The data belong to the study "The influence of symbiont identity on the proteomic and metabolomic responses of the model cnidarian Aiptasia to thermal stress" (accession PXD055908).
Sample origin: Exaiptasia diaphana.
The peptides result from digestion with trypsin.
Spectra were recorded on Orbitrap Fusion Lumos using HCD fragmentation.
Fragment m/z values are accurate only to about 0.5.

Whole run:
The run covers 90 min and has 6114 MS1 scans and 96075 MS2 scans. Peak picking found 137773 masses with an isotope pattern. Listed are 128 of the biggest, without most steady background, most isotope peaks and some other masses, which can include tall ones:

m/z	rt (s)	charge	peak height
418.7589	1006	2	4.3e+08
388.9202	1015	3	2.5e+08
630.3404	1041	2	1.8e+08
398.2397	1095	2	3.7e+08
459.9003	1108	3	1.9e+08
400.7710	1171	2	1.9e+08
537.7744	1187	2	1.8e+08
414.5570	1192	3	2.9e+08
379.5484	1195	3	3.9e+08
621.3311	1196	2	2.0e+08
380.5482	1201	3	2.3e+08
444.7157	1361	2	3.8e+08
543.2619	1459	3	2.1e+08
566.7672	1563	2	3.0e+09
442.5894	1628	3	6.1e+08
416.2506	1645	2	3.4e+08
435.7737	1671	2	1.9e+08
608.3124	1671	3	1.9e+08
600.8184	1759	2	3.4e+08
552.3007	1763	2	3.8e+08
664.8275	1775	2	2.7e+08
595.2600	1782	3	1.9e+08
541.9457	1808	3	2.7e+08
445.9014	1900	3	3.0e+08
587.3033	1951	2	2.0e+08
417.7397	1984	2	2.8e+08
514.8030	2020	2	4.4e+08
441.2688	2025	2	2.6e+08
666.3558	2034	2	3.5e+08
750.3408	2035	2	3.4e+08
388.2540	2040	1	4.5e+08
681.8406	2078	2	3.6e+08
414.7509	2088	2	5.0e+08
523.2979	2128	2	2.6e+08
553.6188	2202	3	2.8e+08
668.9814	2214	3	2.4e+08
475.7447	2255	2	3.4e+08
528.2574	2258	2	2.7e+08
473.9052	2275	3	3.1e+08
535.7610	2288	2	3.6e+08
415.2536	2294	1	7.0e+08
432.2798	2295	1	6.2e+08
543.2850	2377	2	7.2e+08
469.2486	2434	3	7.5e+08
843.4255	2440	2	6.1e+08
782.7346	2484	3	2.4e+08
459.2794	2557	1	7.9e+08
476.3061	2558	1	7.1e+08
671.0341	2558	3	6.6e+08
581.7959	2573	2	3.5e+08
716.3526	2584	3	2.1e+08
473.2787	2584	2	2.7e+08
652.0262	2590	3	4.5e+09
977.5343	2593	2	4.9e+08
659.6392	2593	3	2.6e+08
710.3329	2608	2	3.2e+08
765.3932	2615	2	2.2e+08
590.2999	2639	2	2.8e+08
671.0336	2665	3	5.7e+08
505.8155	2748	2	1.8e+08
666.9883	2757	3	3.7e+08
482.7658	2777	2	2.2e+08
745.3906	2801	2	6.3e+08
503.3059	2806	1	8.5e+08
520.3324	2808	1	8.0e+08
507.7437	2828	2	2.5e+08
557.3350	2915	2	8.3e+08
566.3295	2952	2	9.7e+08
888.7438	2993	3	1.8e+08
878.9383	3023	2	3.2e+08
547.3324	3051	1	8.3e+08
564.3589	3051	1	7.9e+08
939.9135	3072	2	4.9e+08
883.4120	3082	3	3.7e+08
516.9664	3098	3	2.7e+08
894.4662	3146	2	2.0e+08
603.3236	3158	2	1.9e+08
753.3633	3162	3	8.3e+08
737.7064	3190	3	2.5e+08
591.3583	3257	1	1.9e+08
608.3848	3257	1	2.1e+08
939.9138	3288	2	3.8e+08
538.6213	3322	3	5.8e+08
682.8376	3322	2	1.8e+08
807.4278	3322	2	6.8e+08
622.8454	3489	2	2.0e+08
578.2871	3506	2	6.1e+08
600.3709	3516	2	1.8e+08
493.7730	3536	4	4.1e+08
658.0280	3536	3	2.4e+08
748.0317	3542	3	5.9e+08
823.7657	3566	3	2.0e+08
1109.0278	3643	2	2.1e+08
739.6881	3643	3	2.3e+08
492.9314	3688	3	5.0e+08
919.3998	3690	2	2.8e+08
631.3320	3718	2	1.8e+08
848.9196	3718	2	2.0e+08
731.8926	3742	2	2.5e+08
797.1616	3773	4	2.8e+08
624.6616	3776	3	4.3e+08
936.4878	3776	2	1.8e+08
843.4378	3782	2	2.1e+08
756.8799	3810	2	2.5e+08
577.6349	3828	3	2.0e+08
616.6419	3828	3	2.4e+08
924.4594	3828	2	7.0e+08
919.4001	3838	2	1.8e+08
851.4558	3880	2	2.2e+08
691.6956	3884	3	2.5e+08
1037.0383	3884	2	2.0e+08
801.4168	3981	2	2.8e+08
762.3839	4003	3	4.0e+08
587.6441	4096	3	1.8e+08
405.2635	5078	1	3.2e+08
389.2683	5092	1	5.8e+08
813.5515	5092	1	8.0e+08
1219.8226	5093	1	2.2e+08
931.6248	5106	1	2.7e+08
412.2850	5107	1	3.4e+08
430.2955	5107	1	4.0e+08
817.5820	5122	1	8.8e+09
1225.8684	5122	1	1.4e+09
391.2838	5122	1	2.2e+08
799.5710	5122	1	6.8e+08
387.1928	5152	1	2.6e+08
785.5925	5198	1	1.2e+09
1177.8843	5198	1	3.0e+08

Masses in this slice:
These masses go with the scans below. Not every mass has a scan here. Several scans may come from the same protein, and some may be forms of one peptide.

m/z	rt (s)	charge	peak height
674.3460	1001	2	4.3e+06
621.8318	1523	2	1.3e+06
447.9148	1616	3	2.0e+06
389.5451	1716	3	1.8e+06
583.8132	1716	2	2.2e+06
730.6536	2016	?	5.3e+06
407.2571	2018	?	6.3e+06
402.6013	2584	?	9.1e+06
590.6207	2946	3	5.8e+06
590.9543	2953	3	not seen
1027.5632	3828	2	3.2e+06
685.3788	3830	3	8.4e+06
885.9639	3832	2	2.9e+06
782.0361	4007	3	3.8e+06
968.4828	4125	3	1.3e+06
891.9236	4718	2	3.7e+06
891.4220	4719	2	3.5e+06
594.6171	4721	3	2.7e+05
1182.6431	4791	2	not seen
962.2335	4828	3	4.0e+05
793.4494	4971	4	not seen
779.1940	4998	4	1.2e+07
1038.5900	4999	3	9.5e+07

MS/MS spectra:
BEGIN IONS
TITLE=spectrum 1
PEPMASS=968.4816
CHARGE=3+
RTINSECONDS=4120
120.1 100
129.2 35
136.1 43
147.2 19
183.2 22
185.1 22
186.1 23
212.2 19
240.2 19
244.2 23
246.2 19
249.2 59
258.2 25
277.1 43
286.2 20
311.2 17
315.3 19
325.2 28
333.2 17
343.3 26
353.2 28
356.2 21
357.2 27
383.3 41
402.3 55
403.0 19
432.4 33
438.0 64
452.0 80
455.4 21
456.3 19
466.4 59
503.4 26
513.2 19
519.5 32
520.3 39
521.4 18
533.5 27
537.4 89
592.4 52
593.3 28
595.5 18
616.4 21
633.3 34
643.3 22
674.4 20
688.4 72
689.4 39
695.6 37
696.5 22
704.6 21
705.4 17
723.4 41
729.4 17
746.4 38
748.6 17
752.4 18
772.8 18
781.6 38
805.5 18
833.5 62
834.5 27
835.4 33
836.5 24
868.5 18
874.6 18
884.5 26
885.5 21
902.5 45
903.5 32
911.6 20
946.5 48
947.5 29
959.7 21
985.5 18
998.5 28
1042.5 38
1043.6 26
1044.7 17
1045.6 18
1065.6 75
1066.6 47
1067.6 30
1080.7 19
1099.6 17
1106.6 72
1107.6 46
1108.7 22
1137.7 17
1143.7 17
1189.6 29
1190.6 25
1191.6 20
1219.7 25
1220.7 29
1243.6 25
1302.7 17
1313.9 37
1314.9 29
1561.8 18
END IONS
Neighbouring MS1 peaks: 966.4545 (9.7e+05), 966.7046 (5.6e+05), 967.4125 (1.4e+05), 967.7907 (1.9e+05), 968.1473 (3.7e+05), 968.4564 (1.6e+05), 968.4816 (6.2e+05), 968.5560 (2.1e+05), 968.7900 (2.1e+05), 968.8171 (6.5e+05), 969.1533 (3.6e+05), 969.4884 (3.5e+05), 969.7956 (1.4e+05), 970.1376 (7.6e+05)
Assigned peaks:
imm(F)	120.1
y1-H2O+	129.2
imm(Y)	136.1
y1+	147.2
a2+	249.2
y2-H2O+	258.2
b2+	277.1
b3-H2O+	356.2
y4+	520.3
y4+ M+1	521.4
y5+	633.3
y6-NH3+	729.4
y6+	746.4
y14++	781.6
y7+	833.5
y7+ M+1	834.5
b7+	868.5
y8+	946.5
y8+ M+1	947.5
y9+	1106.6
y9+ M+1	1107.6
y10+	1219.7
y11-H2O+	1302.7
y23++	1313.9
y14+	1561.8
Call: FEPPIFHPNVYPSGTIC(+57.02)LSLLDEEK as its M+1 isotope
Estimated confidence: very likely
Alternatives: none
Source protein: UBC core domain-containing protein (A0A913Y5Z4)

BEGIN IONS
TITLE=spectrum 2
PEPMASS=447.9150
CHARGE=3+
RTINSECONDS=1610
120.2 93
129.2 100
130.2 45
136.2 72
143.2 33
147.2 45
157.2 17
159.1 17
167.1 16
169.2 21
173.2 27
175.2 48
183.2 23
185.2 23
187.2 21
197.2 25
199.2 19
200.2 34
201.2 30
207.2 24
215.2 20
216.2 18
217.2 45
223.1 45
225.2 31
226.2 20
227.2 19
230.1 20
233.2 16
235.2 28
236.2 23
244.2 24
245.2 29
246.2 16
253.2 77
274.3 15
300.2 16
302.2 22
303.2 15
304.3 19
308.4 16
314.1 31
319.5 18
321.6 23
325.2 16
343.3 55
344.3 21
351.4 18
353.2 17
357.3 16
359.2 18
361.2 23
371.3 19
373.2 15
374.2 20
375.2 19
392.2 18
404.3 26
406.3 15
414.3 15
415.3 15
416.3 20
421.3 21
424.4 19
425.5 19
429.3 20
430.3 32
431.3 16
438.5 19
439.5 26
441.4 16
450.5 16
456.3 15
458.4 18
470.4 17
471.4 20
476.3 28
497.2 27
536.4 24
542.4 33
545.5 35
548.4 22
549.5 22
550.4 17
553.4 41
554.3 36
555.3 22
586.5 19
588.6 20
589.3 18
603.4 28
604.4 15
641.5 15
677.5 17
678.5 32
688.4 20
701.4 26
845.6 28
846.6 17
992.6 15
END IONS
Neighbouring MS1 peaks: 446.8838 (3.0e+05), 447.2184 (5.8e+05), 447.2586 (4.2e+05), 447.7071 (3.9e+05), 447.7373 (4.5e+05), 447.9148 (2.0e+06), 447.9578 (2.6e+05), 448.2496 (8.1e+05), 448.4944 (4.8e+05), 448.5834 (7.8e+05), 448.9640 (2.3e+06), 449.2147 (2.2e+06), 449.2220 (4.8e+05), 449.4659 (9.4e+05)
Assigned peaks:
imm(F)	120.2
y1-H2O+	129.2
y1+	147.2
a2+	225.2
y2+	246.2
b2+	253.2
y3+	343.3
b6++	351.4
y4+	471.4
b4+ or y9++	497.2
y5+	542.4
y10++	545.5
y6+	641.5
b6+	701.4
y8+	845.6
y8+ M+1	846.6
y9+	992.6
Call: DHPFGFVAKPVK
Estimated confidence: near certain
Alternatives: none
Source protein: UBC core domain-containing protein (A0A913Y5Z4)

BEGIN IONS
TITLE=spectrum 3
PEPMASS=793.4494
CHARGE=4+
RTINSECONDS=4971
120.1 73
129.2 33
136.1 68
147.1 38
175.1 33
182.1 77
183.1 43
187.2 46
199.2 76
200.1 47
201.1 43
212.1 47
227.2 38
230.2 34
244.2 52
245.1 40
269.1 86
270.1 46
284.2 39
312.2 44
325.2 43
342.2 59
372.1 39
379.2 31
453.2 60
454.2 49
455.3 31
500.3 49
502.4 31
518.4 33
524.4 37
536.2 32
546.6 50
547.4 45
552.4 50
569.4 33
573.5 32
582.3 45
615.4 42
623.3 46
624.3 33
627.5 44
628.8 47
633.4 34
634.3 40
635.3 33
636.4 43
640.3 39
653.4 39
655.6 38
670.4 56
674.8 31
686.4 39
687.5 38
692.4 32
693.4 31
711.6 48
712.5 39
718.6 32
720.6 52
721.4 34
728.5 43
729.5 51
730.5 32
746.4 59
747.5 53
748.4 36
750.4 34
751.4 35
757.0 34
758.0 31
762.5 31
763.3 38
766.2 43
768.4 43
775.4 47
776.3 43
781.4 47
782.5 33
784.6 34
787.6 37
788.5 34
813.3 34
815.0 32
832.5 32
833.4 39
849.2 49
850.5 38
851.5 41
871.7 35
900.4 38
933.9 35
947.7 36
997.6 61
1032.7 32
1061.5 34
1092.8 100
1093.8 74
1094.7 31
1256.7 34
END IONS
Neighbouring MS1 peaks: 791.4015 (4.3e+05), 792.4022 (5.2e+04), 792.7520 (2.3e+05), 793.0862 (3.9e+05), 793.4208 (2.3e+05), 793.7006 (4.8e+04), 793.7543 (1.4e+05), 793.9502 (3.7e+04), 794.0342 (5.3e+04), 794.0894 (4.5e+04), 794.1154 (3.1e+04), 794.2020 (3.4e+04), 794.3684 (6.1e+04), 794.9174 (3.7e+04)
Assigned peaks:
y1+	147.1
b2+	230.2
y2+	244.2
y5+	569.4
y6+	640.3
y7+	768.4
b15++	813.3
b7+	900.4
b18++	933.9
y10+	1092.8
y10+ M+1	1093.8
Call: NDEE(+57.02)LNKLLGGVTIAQGGVLPNIQAVLLPK
Estimated confidence: long shot
Alternatives: (+57.02)-NDEELNKLLGGVTIAQGGVLPNIQAVLLPK - long shot; NDE(+57.02)ELNKLLGGVTIAQGGVLPNIQAVLLPK - long shot
These differ only in where the modification sits.
Source protein: Histone H2A (A0A913WU12), if the peptide is right

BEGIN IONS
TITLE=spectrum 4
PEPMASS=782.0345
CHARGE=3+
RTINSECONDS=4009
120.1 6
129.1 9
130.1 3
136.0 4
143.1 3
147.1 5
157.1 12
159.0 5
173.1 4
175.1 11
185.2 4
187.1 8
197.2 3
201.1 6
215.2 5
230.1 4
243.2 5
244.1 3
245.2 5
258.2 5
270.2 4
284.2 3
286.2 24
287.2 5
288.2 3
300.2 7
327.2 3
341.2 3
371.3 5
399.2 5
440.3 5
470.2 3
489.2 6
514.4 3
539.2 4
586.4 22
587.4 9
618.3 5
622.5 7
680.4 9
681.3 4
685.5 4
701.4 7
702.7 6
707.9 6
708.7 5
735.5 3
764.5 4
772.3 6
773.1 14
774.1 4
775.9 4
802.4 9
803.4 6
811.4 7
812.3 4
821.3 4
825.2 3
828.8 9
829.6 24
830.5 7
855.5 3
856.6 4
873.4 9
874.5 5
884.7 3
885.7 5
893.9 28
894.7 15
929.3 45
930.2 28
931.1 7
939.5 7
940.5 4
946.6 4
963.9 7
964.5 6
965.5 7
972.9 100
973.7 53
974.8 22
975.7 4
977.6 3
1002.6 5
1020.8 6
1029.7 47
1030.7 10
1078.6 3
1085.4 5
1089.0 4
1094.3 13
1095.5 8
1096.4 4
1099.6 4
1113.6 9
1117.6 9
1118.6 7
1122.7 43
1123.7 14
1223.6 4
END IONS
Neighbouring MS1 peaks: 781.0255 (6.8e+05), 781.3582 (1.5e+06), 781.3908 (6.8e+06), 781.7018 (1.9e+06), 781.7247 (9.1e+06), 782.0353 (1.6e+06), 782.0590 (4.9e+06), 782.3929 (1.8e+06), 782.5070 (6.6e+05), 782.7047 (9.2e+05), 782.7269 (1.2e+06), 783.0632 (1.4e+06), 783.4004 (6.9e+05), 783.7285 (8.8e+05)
Assigned peaks:
y1-H2O+	129.1
y1+	147.1
imm(W)	159.0
b2+	230.1
y3-NH3+	286.2
y4+	489.2
y5+	586.4
y5+ M+1	587.4
b6+	680.4
b6+ M+1	681.3
y6+	701.4
y7+	802.4
y7+ M+1	803.4
b7+	811.4
b7+ M+1	812.3
y8-H2O+	855.5
y8+	873.4
y8+ M+1	874.5
b8+	939.5
b8+ M+1	940.5
y9+	1002.6
b10+	1113.6
y10+	1117.6
y10+ M+1	1118.6
Call: DNISHLMQSSLDEATDPWGVK as its M+1 isotope
Estimated confidence: near certain
Alternatives: none
Source protein: a variant or close relative of Band 7 domain-containing protein (A0A913Y564)

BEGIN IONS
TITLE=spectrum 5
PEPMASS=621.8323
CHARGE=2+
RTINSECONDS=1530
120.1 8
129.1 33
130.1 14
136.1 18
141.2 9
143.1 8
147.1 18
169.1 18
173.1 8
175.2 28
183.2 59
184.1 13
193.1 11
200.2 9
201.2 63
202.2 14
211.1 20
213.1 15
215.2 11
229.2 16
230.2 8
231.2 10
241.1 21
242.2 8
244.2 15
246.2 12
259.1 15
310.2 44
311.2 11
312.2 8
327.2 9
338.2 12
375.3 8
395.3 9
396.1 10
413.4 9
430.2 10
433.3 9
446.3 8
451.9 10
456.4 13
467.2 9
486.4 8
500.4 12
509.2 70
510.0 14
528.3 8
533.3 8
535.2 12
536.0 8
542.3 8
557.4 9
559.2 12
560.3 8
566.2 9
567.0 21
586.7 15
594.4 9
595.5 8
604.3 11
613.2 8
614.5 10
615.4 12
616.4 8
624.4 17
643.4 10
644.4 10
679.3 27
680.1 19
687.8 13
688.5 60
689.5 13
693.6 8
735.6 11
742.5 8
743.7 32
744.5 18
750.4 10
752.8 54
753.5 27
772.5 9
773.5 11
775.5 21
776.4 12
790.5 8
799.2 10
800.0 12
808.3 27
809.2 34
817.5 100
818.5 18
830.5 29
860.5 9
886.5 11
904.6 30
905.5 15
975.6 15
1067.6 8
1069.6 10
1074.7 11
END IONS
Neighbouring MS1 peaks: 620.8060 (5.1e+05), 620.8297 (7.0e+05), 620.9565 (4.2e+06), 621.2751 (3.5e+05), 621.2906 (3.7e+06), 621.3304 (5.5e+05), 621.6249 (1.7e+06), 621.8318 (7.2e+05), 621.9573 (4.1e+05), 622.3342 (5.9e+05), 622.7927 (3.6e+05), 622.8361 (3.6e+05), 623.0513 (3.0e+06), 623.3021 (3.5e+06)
Assigned peaks:
y1-H2O+	129.1
a2+	141.2
y1+	147.1
b2+	169.1
y2-NH3+	229.2
y2+	246.2
y4+	456.4
y5+	557.4
y6+	644.4
y7+	773.5
y8+	860.5
y9+	975.6
y10+	1074.7
Call: APVDSESTPLVK
Estimated confidence: very likely
Alternatives: none
Source protein: Lysosomal dipeptide transporter MFSD1 (A0A913X6J0)

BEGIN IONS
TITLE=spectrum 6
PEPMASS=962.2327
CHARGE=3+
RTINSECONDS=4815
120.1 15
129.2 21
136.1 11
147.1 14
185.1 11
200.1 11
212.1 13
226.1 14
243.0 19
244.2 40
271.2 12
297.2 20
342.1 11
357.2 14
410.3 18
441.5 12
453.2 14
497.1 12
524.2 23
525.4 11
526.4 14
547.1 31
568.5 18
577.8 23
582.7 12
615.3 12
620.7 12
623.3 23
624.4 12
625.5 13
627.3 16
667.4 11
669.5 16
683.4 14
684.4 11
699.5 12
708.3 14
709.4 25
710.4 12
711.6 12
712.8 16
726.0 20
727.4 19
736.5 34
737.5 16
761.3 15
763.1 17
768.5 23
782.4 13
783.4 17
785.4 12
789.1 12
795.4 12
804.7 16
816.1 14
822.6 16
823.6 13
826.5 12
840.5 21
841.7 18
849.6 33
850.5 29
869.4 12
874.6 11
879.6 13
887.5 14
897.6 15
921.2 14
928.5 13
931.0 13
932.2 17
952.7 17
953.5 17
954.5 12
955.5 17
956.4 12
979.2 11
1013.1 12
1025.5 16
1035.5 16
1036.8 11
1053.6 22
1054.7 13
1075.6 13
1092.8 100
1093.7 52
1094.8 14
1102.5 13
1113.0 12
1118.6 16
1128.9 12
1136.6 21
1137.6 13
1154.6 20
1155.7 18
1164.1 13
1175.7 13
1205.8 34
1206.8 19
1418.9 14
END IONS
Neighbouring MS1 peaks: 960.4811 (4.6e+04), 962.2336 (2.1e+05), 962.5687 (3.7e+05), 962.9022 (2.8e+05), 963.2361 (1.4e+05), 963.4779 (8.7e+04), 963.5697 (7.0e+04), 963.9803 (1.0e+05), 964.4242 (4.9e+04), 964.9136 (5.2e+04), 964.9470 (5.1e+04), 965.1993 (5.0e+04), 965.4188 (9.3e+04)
Assigned peaks:
y1+	147.1
y2+	244.2
y3+	357.2
y8++	441.5
y10++	547.1
b11++	577.8
b6-H2O+	709.4
b6+	727.4
y7+	768.5
b7+ or b17++	840.5
b10+	1053.6
b10+ M+1	1054.7
y10-NH3+	1075.6
y10+	1092.8
y10+ M+1	1093.7
b11-H2O+ or y23++	1136.6
b11+	1154.6
b11+ M+1	1155.7
y11+	1205.8
y11+ M+1	1206.8
y14+	1418.9
Call: EELNKLLGGVTIAQGGVLPNIQAVLLPK
Estimated confidence: near certain
Alternatives: none
Source protein: Histone H2A (A0A913WU12)

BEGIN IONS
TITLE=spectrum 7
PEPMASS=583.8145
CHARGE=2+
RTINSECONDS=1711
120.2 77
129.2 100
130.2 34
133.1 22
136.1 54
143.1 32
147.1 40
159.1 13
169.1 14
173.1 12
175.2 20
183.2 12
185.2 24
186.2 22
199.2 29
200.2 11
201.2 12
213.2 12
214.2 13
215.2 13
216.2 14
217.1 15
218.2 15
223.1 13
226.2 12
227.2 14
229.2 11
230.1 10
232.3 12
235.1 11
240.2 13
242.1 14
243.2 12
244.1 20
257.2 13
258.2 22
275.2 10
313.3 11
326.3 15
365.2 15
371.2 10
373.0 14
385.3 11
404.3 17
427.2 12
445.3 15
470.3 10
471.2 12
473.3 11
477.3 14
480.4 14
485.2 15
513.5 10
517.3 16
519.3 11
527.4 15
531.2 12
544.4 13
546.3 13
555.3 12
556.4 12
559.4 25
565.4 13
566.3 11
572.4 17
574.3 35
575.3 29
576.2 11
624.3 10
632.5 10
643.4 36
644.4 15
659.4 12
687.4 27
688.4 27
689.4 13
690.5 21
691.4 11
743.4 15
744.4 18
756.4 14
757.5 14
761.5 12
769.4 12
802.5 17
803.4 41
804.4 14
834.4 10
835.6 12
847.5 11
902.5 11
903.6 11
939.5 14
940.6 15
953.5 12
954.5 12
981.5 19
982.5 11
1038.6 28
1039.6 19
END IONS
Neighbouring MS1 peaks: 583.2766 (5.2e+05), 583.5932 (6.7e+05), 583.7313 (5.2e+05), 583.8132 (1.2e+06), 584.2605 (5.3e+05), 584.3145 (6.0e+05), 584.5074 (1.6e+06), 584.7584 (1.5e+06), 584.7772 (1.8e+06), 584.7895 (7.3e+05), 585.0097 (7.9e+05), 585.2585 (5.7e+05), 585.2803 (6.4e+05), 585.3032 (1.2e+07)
Assigned peaks:
imm(F)	120.2
y1-H2O+	129.2
imm(Y)	136.1
y1+	147.1
b2-NH3+	169.1
b2+	186.2
y2-NH3+	201.2
y2+	218.2
b3-NH3+	226.2
b3+	243.2
y3+	365.2
b5+	477.3
b6+	574.3
b7+	687.4
y6+	690.5
y6+ M+1	691.4
y7-H2O+	743.4
y7-NH3+	744.4
y7+	761.5
b8+	802.5
y9+	981.5
y9+ M+1	982.5
y10+	1038.6
y10+ M+1	1039.6
Call: KGGYAPIDFAK
Estimated confidence: near certain
Alternatives: none
Source protein: NADH dehydrogenase [ubiquinone] 1 alpha subcomplex subunit 13 (A0A913X3U9)

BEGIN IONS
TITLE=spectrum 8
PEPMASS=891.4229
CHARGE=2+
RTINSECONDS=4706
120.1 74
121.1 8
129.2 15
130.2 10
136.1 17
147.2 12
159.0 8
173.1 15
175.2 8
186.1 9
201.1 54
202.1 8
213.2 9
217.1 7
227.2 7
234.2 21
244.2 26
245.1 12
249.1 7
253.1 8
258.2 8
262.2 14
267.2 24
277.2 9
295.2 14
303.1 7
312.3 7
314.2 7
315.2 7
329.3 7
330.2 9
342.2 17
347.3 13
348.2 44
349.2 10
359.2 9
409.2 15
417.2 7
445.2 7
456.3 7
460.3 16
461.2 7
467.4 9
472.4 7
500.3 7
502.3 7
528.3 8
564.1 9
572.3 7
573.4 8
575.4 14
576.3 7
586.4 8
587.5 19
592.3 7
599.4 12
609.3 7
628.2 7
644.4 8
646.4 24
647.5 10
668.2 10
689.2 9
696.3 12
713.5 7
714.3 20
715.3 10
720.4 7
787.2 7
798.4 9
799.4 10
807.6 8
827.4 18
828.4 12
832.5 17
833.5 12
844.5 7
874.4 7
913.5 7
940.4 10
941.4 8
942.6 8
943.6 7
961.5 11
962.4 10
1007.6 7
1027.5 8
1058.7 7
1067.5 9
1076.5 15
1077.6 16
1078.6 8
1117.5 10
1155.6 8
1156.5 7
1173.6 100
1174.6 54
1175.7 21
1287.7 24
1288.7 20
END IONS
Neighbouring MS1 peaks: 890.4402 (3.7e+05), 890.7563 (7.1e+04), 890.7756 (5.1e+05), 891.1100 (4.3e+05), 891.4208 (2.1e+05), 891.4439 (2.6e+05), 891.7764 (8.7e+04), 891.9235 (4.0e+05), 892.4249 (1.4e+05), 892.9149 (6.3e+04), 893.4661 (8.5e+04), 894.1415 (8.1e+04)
Assigned peaks:
imm(F)	120.1
y1-H2O+	129.2
y1+	147.2
imm(W)	159.0
a2+	173.1
b2+	201.1
y2-NH3+	217.1
y2+	234.2
y3-H2O+	329.3
y3-NH3+ or b3-H2O+	330.2
y3+	347.3
b3+	348.2
y4+	460.3
y5+	575.4
y10++	587.5
b5-NH3+	592.3
b5+	609.3
y11++	644.4
y6+	646.4
y6+ M+1	647.5
b6-NH3+	689.2
y7+	832.5
y8+	961.5
y9-H2O+	1058.7
y9+	1076.5
y10-H2O+	1155.6
y10+	1173.6
y10+ M+1	1174.6
y11+	1287.7
y11+ M+1	1288.7
Call: AEFFNPDEWADLLSK
Estimated confidence: near certain
Alternatives: none
Source protein: alpha-L-fucosidase (A0A913XPL5)

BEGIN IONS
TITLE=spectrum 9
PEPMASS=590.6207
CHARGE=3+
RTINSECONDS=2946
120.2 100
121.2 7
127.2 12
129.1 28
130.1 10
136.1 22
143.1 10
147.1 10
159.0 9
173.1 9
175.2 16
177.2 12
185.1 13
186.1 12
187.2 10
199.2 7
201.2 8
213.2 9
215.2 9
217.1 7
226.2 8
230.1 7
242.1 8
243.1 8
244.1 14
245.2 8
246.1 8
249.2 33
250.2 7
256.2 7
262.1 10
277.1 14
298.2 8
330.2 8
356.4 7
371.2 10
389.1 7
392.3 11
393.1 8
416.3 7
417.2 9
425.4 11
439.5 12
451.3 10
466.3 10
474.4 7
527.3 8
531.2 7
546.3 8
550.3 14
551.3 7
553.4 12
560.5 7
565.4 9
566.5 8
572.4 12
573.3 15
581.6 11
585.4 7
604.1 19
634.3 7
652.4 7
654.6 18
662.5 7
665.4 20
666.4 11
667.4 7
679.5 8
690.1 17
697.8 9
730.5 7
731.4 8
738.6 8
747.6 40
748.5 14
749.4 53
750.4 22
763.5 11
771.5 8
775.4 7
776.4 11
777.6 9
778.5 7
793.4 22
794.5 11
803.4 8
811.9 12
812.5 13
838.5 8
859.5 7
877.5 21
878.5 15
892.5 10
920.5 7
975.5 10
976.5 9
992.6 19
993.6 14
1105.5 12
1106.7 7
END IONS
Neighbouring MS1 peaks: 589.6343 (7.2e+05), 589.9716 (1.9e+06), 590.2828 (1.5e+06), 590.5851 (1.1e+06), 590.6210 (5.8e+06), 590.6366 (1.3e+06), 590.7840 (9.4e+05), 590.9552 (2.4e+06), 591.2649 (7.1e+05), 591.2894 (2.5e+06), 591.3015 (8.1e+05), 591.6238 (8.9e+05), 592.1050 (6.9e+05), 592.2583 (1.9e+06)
Assigned peaks:
imm(F)	120.2
imm(W)	159.0
y1+	175.2
a2+	249.2
b2+	277.1
b3+	392.3
y7++	439.5
b5-H2O+	546.3
y9++	553.4
y4+	565.4
y10++	604.1
y5-H2O+	634.3
y5+	652.4
y11++	654.6
b6+	665.4
b6+ M+1	666.4
y12++	690.1
y6-H2O+	731.4
y13++	747.6
y6+	749.4
y6+ M+1	750.4
y14++	811.9
y7-H2O+	859.5
y7+	877.5
y7+ M+1	878.5
y8-NH3+	975.5
y8+	992.6
y8+ M+1	993.6
y9+	1105.5
y9+ M+1	1106.7
Call: FEDATTLDKPSWGFR
Estimated confidence: near certain
Alternatives: none
Source protein: alpha-L-fucosidase (A0A913XPL5)

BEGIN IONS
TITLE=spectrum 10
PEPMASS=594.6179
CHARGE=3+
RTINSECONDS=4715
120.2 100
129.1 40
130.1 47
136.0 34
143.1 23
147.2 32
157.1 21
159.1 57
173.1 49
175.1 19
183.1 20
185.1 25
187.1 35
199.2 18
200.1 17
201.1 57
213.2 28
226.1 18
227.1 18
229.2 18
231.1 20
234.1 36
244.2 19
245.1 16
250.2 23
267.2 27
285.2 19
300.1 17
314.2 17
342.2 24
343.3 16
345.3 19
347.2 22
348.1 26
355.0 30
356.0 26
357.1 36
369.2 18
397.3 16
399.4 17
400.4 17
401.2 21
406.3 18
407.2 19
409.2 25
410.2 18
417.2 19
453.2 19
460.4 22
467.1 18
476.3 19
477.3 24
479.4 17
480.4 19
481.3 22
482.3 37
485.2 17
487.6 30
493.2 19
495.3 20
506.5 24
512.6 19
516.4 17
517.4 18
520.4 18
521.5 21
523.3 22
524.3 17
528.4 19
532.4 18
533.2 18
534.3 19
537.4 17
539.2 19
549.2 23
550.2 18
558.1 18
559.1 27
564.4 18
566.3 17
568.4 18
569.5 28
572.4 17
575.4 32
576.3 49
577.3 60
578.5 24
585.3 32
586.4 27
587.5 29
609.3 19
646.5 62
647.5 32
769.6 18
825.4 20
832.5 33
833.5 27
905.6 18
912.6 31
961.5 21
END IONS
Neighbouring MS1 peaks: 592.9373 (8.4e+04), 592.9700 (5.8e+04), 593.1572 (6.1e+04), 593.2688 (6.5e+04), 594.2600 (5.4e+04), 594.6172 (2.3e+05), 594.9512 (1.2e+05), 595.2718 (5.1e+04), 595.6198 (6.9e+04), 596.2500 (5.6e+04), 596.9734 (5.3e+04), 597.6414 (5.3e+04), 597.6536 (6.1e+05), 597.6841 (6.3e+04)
Same neutral mass as scan 8, at another charge and at about the same time. Recurring here: scan 8's y2+, y3+, y4+, y5+, y6+, y7+, y8+ and y10++.
Assigned peaks:
imm(F)	120.2
y1-H2O+	129.1
y1+	147.2
imm(W)	159.1
a2+	173.1
b2-H2O+	183.1
b2+	201.1
y2+	234.1
y3+	347.2
b3+	348.1
y4+	460.4
y8++	481.3
b4+	495.3
y5+	575.4
y10++	587.5
b5+	609.3
y6+	646.5
y6+ M+1	647.5
y7+	832.5
y8+	961.5
Call: AEFFNPDEWADLLSK
Estimated confidence: near certain
Alternatives: none
Source protein: alpha-L-fucosidase (A0A913XPL5)

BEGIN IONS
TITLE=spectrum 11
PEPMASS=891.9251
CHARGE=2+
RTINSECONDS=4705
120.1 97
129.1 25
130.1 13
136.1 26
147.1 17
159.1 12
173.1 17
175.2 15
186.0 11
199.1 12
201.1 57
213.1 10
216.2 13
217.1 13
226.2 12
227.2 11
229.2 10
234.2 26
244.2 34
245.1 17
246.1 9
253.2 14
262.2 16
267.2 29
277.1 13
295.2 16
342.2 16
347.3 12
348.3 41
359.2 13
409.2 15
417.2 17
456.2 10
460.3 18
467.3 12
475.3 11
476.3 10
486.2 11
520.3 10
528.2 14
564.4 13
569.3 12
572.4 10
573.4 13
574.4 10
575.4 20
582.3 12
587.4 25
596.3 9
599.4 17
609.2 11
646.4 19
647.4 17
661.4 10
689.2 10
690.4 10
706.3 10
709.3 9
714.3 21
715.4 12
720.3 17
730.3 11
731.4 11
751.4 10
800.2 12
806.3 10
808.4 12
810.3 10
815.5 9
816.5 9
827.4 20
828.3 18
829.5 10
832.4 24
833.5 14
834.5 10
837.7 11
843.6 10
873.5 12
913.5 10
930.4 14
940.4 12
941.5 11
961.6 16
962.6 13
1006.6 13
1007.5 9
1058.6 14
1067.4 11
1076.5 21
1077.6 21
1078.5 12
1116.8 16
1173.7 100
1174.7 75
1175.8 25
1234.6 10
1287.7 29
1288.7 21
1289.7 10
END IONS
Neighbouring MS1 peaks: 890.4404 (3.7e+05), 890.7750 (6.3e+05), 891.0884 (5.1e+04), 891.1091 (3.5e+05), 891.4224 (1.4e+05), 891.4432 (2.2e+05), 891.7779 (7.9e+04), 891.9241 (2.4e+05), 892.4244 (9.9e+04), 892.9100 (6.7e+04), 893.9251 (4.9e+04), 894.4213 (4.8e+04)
Assigned peaks:
imm(F)	120.1
y1-H2O+	129.1
y1+	147.1
imm(W)	159.1
a2+	173.1
b2+	201.1
y2-H2O+	216.2
y2+	234.2
y3+	347.3
b3+	348.3
y4+	460.3
y5+	575.4
y10++	587.4
b5+	609.2
y6+	646.4
b6-NH3+	689.2
b6+	706.3
y7+	832.4
y7+ M+1	833.5
y8+	961.6
y8+ M+1	962.6
y9-H2O+	1058.6
y9+	1076.5
y10+	1173.7
y10+ M+1	1174.7
y11+	1287.7
y11+ M+1	1288.7
Call: AEFFNPDEWADLLSK as its M+1 isotope
Estimated confidence: near certain
Alternatives: none
Source protein: alpha-L-fucosidase (A0A913XPL5)

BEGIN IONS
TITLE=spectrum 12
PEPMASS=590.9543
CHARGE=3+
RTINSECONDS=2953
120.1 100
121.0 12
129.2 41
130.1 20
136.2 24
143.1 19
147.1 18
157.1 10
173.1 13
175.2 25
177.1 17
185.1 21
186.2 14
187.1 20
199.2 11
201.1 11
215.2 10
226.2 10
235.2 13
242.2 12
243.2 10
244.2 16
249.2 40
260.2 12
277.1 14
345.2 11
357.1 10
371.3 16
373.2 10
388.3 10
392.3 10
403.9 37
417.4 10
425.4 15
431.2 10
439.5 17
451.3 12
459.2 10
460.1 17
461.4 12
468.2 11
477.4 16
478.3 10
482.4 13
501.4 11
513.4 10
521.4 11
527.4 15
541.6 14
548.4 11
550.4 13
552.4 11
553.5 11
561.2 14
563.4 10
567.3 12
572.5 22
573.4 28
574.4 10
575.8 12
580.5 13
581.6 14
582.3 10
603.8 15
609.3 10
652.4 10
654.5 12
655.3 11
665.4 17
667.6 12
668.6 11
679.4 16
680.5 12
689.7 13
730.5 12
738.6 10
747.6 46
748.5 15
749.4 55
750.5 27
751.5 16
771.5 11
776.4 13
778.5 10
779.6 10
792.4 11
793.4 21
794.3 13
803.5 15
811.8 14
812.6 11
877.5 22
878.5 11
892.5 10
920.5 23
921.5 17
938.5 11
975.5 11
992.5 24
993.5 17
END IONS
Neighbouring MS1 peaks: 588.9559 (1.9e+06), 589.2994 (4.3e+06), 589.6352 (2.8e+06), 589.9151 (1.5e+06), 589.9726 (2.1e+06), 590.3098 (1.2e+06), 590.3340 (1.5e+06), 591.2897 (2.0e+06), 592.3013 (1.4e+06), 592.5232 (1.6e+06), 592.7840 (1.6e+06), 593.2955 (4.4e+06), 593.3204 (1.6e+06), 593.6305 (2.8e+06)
Assigned peaks:
imm(F)	120.1
y1+	175.2
a2+	249.2
b2+	277.1
b3+	392.3
y7++	439.5
y9++	553.5
y10++ or b11++	603.8
y5+	652.4
y11++	654.5
b6+	665.4
y13++	747.6
y6+	749.4
y6+ M+1	750.5
b7+	778.5
y7+	877.5
y7+ M+1	878.5
y8+	992.5
y8+ M+1	993.5
Call: FEDATTLDKPSWGFR as its M+1 isotope
Estimated confidence: near certain
Alternatives: none
Source protein: alpha-L-fucosidase (A0A913XPL5)

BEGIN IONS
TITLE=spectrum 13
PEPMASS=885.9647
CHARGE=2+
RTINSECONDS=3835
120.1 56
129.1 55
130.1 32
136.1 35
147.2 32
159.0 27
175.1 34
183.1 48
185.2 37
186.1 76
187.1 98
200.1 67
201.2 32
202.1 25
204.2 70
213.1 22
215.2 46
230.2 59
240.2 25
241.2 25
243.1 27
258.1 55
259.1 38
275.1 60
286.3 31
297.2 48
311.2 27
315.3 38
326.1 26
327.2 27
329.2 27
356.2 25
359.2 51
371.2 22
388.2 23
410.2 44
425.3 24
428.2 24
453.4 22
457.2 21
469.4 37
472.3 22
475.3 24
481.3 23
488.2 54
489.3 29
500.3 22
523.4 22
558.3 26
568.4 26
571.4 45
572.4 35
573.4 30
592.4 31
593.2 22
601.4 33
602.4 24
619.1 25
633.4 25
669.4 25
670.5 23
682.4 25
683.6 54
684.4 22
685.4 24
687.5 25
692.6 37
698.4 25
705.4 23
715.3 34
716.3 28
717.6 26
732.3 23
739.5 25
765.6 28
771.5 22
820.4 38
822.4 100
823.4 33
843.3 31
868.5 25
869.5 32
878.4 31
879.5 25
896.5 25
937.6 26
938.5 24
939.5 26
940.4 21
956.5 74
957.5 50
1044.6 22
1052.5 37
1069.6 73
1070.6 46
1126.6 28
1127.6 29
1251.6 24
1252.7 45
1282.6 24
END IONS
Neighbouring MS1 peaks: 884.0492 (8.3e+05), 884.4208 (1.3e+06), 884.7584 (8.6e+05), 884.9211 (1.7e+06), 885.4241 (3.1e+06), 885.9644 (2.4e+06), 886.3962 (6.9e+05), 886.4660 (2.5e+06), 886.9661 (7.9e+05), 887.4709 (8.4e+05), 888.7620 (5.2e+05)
Assigned peaks:
y2-H2O+	186.1
y2+	204.2
b2-NH3+	213.1
b2+	230.2
y3+	275.1
b3+	359.2
y4-NH3+	371.2
y4+	388.2
y5-NH3+	472.3
b4+	488.2
y5+	489.3
b5+	601.4
y8-NH3+	685.4
b6-NH3+	698.4
b6+	715.3
y15++	771.5
b7+	843.3
b8-NH3+	939.5
b8+	956.5
b8+ M+1	957.5
b9+	1069.6
b9+ M+1	1070.6
b10+	1126.6
b12+	1282.6
Call: NDEELNKLLGGVTIAQG
Estimated confidence: near certain
Alternatives: none
Source protein: Histone H2A (A0A913WU12)

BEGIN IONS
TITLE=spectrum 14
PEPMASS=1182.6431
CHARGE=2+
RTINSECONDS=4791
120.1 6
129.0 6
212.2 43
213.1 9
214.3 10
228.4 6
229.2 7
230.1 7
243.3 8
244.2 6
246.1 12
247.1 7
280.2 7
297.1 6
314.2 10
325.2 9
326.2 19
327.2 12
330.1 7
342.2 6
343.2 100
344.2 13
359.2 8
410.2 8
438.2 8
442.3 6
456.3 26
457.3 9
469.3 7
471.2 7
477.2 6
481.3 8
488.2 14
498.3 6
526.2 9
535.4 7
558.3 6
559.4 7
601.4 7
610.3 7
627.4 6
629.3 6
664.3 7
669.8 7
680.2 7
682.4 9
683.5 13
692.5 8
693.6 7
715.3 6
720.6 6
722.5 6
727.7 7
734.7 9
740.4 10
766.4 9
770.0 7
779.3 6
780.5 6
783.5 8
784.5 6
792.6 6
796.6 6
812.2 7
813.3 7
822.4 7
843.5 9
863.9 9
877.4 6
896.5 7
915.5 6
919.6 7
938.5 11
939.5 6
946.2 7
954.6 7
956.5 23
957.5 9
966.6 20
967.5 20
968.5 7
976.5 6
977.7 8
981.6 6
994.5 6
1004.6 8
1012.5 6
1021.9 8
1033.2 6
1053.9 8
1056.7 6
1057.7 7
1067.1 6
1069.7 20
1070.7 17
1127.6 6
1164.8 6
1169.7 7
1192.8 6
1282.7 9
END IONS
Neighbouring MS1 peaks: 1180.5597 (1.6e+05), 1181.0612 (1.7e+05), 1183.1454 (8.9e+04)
Compared with scan 13, the neutral mass is about 593.36 Da heavier. The peaks in common include that scan's b3+, b4+, b5+, b6+, b7+, b8+, b9+ and b12+. Shifted by that mass: scan 13's y4+ to 981.6 (y10+ here).
Assigned peaks:
b2-H2O+	212.2
y2-NH3+	229.2
b2+	230.1
y2+	246.1
y3-H2O+	325.2
b3-NH3+	342.2
y3+	343.2
b3+	359.2
y4-H2O+	438.2
y4+	456.3
y4+ M+1	457.3
b4-NH3+	471.2
b4+	488.2
b5+	601.4
b13++	692.5
b6+	715.3
y8-NH3+	780.5
b7+	843.5
b8-H2O+	938.5
b8+	956.5
b8+ M+1	957.5
y10+	981.6
b9+	1069.7
b9+ M+1	1070.7
b12+	1282.7
Call: NDEELNKLLGGVTIAQGGVLPNI
Estimated confidence: near certain
Alternatives: none
Source protein: Histone H2A (A0A913WU12)

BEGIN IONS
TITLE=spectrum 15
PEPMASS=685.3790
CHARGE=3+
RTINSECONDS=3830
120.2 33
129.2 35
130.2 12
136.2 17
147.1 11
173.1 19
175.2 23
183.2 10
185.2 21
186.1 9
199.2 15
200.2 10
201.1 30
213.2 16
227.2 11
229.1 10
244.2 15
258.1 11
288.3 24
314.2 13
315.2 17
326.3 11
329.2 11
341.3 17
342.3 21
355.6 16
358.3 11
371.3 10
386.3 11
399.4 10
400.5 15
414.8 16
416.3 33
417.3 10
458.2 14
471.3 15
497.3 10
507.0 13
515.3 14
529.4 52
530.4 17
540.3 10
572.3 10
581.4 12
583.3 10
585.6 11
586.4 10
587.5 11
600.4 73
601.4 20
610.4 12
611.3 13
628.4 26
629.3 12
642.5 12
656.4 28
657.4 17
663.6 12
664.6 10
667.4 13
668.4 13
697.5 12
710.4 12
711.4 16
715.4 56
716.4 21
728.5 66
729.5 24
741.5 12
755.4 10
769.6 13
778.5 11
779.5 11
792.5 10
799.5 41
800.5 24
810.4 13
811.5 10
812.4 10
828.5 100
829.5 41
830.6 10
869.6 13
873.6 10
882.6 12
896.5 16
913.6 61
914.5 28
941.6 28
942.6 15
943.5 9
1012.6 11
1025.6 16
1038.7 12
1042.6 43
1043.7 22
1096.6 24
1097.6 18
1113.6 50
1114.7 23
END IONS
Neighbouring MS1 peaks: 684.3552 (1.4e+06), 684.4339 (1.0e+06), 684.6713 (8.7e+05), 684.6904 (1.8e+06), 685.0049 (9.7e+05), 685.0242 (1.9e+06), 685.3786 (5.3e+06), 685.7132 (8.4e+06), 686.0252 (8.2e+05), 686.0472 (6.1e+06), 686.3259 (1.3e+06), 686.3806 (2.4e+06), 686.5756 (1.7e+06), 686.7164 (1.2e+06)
Assigned peaks:
y1+	175.2
b2-H2O+	183.2
b2+	201.1
y2+	288.3
b7++	358.3
b8++	414.8
y3+	416.3
y3+ M+1	417.3
b4+	458.2
b9++	471.3
b10++	507.0
y4+ or b5+	529.4
b6-NH3+ or y5-NH3+	583.3
y5+ or b6+	600.4
b12++	628.4
y6-NH3+	711.4
b7+	715.4
b7+ M+1	716.4
y6+	728.5
y6+ M+1	729.5
y7+	799.5
y7+ M+1	800.5
b8+	828.5
b8+ M+1	829.5
y8-NH3+	896.5
y8+	913.6
y8+ M+1	914.5
b9+	941.6
b9+ M+1	942.6
b10+	1012.6
y9+	1042.6
y9+ M+1	1043.7
y10+	1113.6
y10+ M+1	1114.7
Call: SLKEAADIIAENAQALQLR
Estimated confidence: near certain
Alternatives: none
Source protein: a variant or close relative of Band 7 domain-containing protein (A0A913Y564)

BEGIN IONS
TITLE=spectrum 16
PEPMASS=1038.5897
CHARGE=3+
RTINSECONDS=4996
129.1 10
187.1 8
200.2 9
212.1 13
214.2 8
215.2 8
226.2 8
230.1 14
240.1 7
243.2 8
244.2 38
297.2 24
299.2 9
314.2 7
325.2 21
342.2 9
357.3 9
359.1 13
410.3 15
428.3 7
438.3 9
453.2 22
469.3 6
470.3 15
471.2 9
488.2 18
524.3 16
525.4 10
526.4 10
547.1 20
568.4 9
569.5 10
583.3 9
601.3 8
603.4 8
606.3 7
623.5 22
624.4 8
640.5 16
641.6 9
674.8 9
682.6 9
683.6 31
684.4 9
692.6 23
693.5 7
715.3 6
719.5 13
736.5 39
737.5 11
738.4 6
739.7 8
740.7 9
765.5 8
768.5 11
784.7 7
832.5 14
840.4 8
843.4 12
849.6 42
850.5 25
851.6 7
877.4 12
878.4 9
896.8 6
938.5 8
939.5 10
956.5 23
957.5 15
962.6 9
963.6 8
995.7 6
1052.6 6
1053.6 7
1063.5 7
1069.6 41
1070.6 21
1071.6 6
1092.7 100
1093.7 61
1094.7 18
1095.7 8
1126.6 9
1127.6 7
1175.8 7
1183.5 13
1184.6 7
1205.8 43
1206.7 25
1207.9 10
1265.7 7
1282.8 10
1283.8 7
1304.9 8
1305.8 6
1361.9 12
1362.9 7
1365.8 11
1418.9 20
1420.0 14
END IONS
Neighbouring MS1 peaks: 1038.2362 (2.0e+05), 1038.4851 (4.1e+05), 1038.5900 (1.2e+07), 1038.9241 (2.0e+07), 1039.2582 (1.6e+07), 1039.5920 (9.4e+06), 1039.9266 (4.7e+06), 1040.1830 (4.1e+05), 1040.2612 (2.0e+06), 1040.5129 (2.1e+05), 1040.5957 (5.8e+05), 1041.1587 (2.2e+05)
Relative to scan 6, the neutral mass is about 229.07 Da heavier. The peaks in common include scan 6's y2+, y3+, y7+, y10+, y10++, y11+ and y14+. Moved by the same mass, divided by the ion's charge: scan 6's b6+ to 956.5 (b8+ here), b10+ to 1282.8 (b12+ here), b11++ to 692.6 (b13++ here).
Assigned peaks:
y1-H2O+	129.1
b2-H2O+	212.1
y2-H2O+	226.2
b2+	230.1
y2+	244.2
y3+	357.3
b3+	359.1
y4+	470.3
b4+	488.2
y10++	547.1
y5+	569.5
b5-H2O+ or b11-H2O++	583.3
b5+	601.3
y11++	603.4
y6-NH3+	623.5
y6-NH3+ M+1	624.4
y6+	640.5
y6+ M+1	641.6
b13++	692.6
b6+	715.3
y7+	768.5
b15++	784.7
b7+	843.4
b8-H2O+	938.5
b8-NH3+	939.5
b8+	956.5
b8+ M+1	957.5
y28+++	962.6
y9+	995.7
b9-NH3+	1052.6
b9+	1069.6
b9+ M+1	1070.6
y10+	1092.7
y10+ M+1	1093.7
b10+	1126.6
b10+ M+1	1127.6
b11+	1183.5
b11+ M+1	1184.6
y11+	1205.8
y11+ M+1	1206.7
b12-NH3+	1265.7
b12+	1282.8
b12+ M+1	1283.8
y12+	1304.9
y12+ M+1	1305.8
y13+	1361.9
y13+ M+1	1362.9
b13-H2O+	1365.8
y14+	1418.9
y14+ M+1	1420.0
Call: NDEELNKLLGGVTIAQGGVLPNIQAVLLPK
Estimated confidence: near certain
Alternatives: none
Source protein: Histone H2A (A0A913WU12)

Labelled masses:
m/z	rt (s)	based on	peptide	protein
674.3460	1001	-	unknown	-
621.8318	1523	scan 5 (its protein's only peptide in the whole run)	APVDSESTPLVK	Lysosomal dipeptide transporter MFSD1 (A0A913X6J0) (rests on one peptide)
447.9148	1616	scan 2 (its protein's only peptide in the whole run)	DHPFGFVAKPVK	UBC core domain-containing protein (A0A913Y5Z4) (rests on one peptide)
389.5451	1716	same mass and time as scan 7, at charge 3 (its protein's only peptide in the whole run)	KGGYAPIDFAK	NADH dehydrogenase [ubiquinone] 1 alpha subcomplex subunit 13 (A0A913X3U9) (rests on one peptide)
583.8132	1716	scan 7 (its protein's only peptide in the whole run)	KGGYAPIDFAK	NADH dehydrogenase [ubiquinone] 1 alpha subcomplex subunit 13 (A0A913X3U9) (rests on one peptide)
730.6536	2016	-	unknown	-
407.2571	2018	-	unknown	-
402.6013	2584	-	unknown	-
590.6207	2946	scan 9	FEDATTLDKPSWGFR	alpha-L-fucosidase (A0A913XPL5)
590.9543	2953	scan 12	FEDATTLDKPSWGFR as its M+1 isotope	alpha-L-fucosidase (A0A913XPL5)
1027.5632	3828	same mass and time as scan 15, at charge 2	SLKEAADIIAENAQALQLR	a variant or close relative of Band 7 domain-containing protein (A0A913Y564)
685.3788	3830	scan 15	SLKEAADIIAENAQALQLR	a variant or close relative of Band 7 domain-containing protein (A0A913Y564)
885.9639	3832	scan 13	NDEELNKLLGGVTIAQG	Histone H2A (A0A913WU12)
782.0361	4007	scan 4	DNISHLMQSSLDEATDPWGVK as its M+1 isotope	a variant or close relative of Band 7 domain-containing protein (A0A913Y564)
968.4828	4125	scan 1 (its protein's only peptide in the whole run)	FEPPIFHPNVYPSGTIC(+57.02)LSLLDEEK as its M+1 isotope	UBC core domain-containing protein (A0A913Y5Z4) (rests on one peptide)
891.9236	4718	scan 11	AEFFNPDEWADLLSK as its M+1 isotope	alpha-L-fucosidase (A0A913XPL5)
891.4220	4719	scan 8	AEFFNPDEWADLLSK	alpha-L-fucosidase (A0A913XPL5)
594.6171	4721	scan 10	AEFFNPDEWADLLSK	alpha-L-fucosidase (A0A913XPL5)
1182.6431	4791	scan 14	NDEELNKLLGGVTIAQGGVLPNI	Histone H2A (A0A913WU12)
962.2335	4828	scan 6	EELNKLLGGVTIAQGGVLPNIQAVLLPK	Histone H2A (A0A913WU12)
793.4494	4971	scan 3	NDEE(+57.02)LNKLLGGVTIAQGGVLPNIQAVLLPK (only a guess)	Histone H2A (A0A913WU12), if the peptide is right
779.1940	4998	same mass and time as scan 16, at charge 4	NDEELNKLLGGVTIAQGGVLPNIQAVLLPK	Histone H2A (A0A913WU12)
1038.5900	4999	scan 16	NDEELNKLLGGVTIAQGGVLPNIQAVLLPK	Histone H2A (A0A913WU12)

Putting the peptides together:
- Scans 1 and 2: 2 peptides of UBC core domain-containing protein (A0A913Y5Z4). These scans cover residues 19-30 and 77-101 of its 158 residues.
- Scans 4 and 15: 2 peptides of Band 7 domain-containing protein (A0A913Y564) or of its close relatives.
- Scans 6, 13, 14 and 16: 4 peptides of Histone H2A (A0A913WU12). These scans cover residues 89-118 of its 134 residues. Scan 3 may belong here too.
- Scans 8, 9, 10, 11 and 12: 2 peptides of alpha-L-fucosidase (A0A913XPL5). These scans cover residues 101-115 and 283-297 of its 459 residues.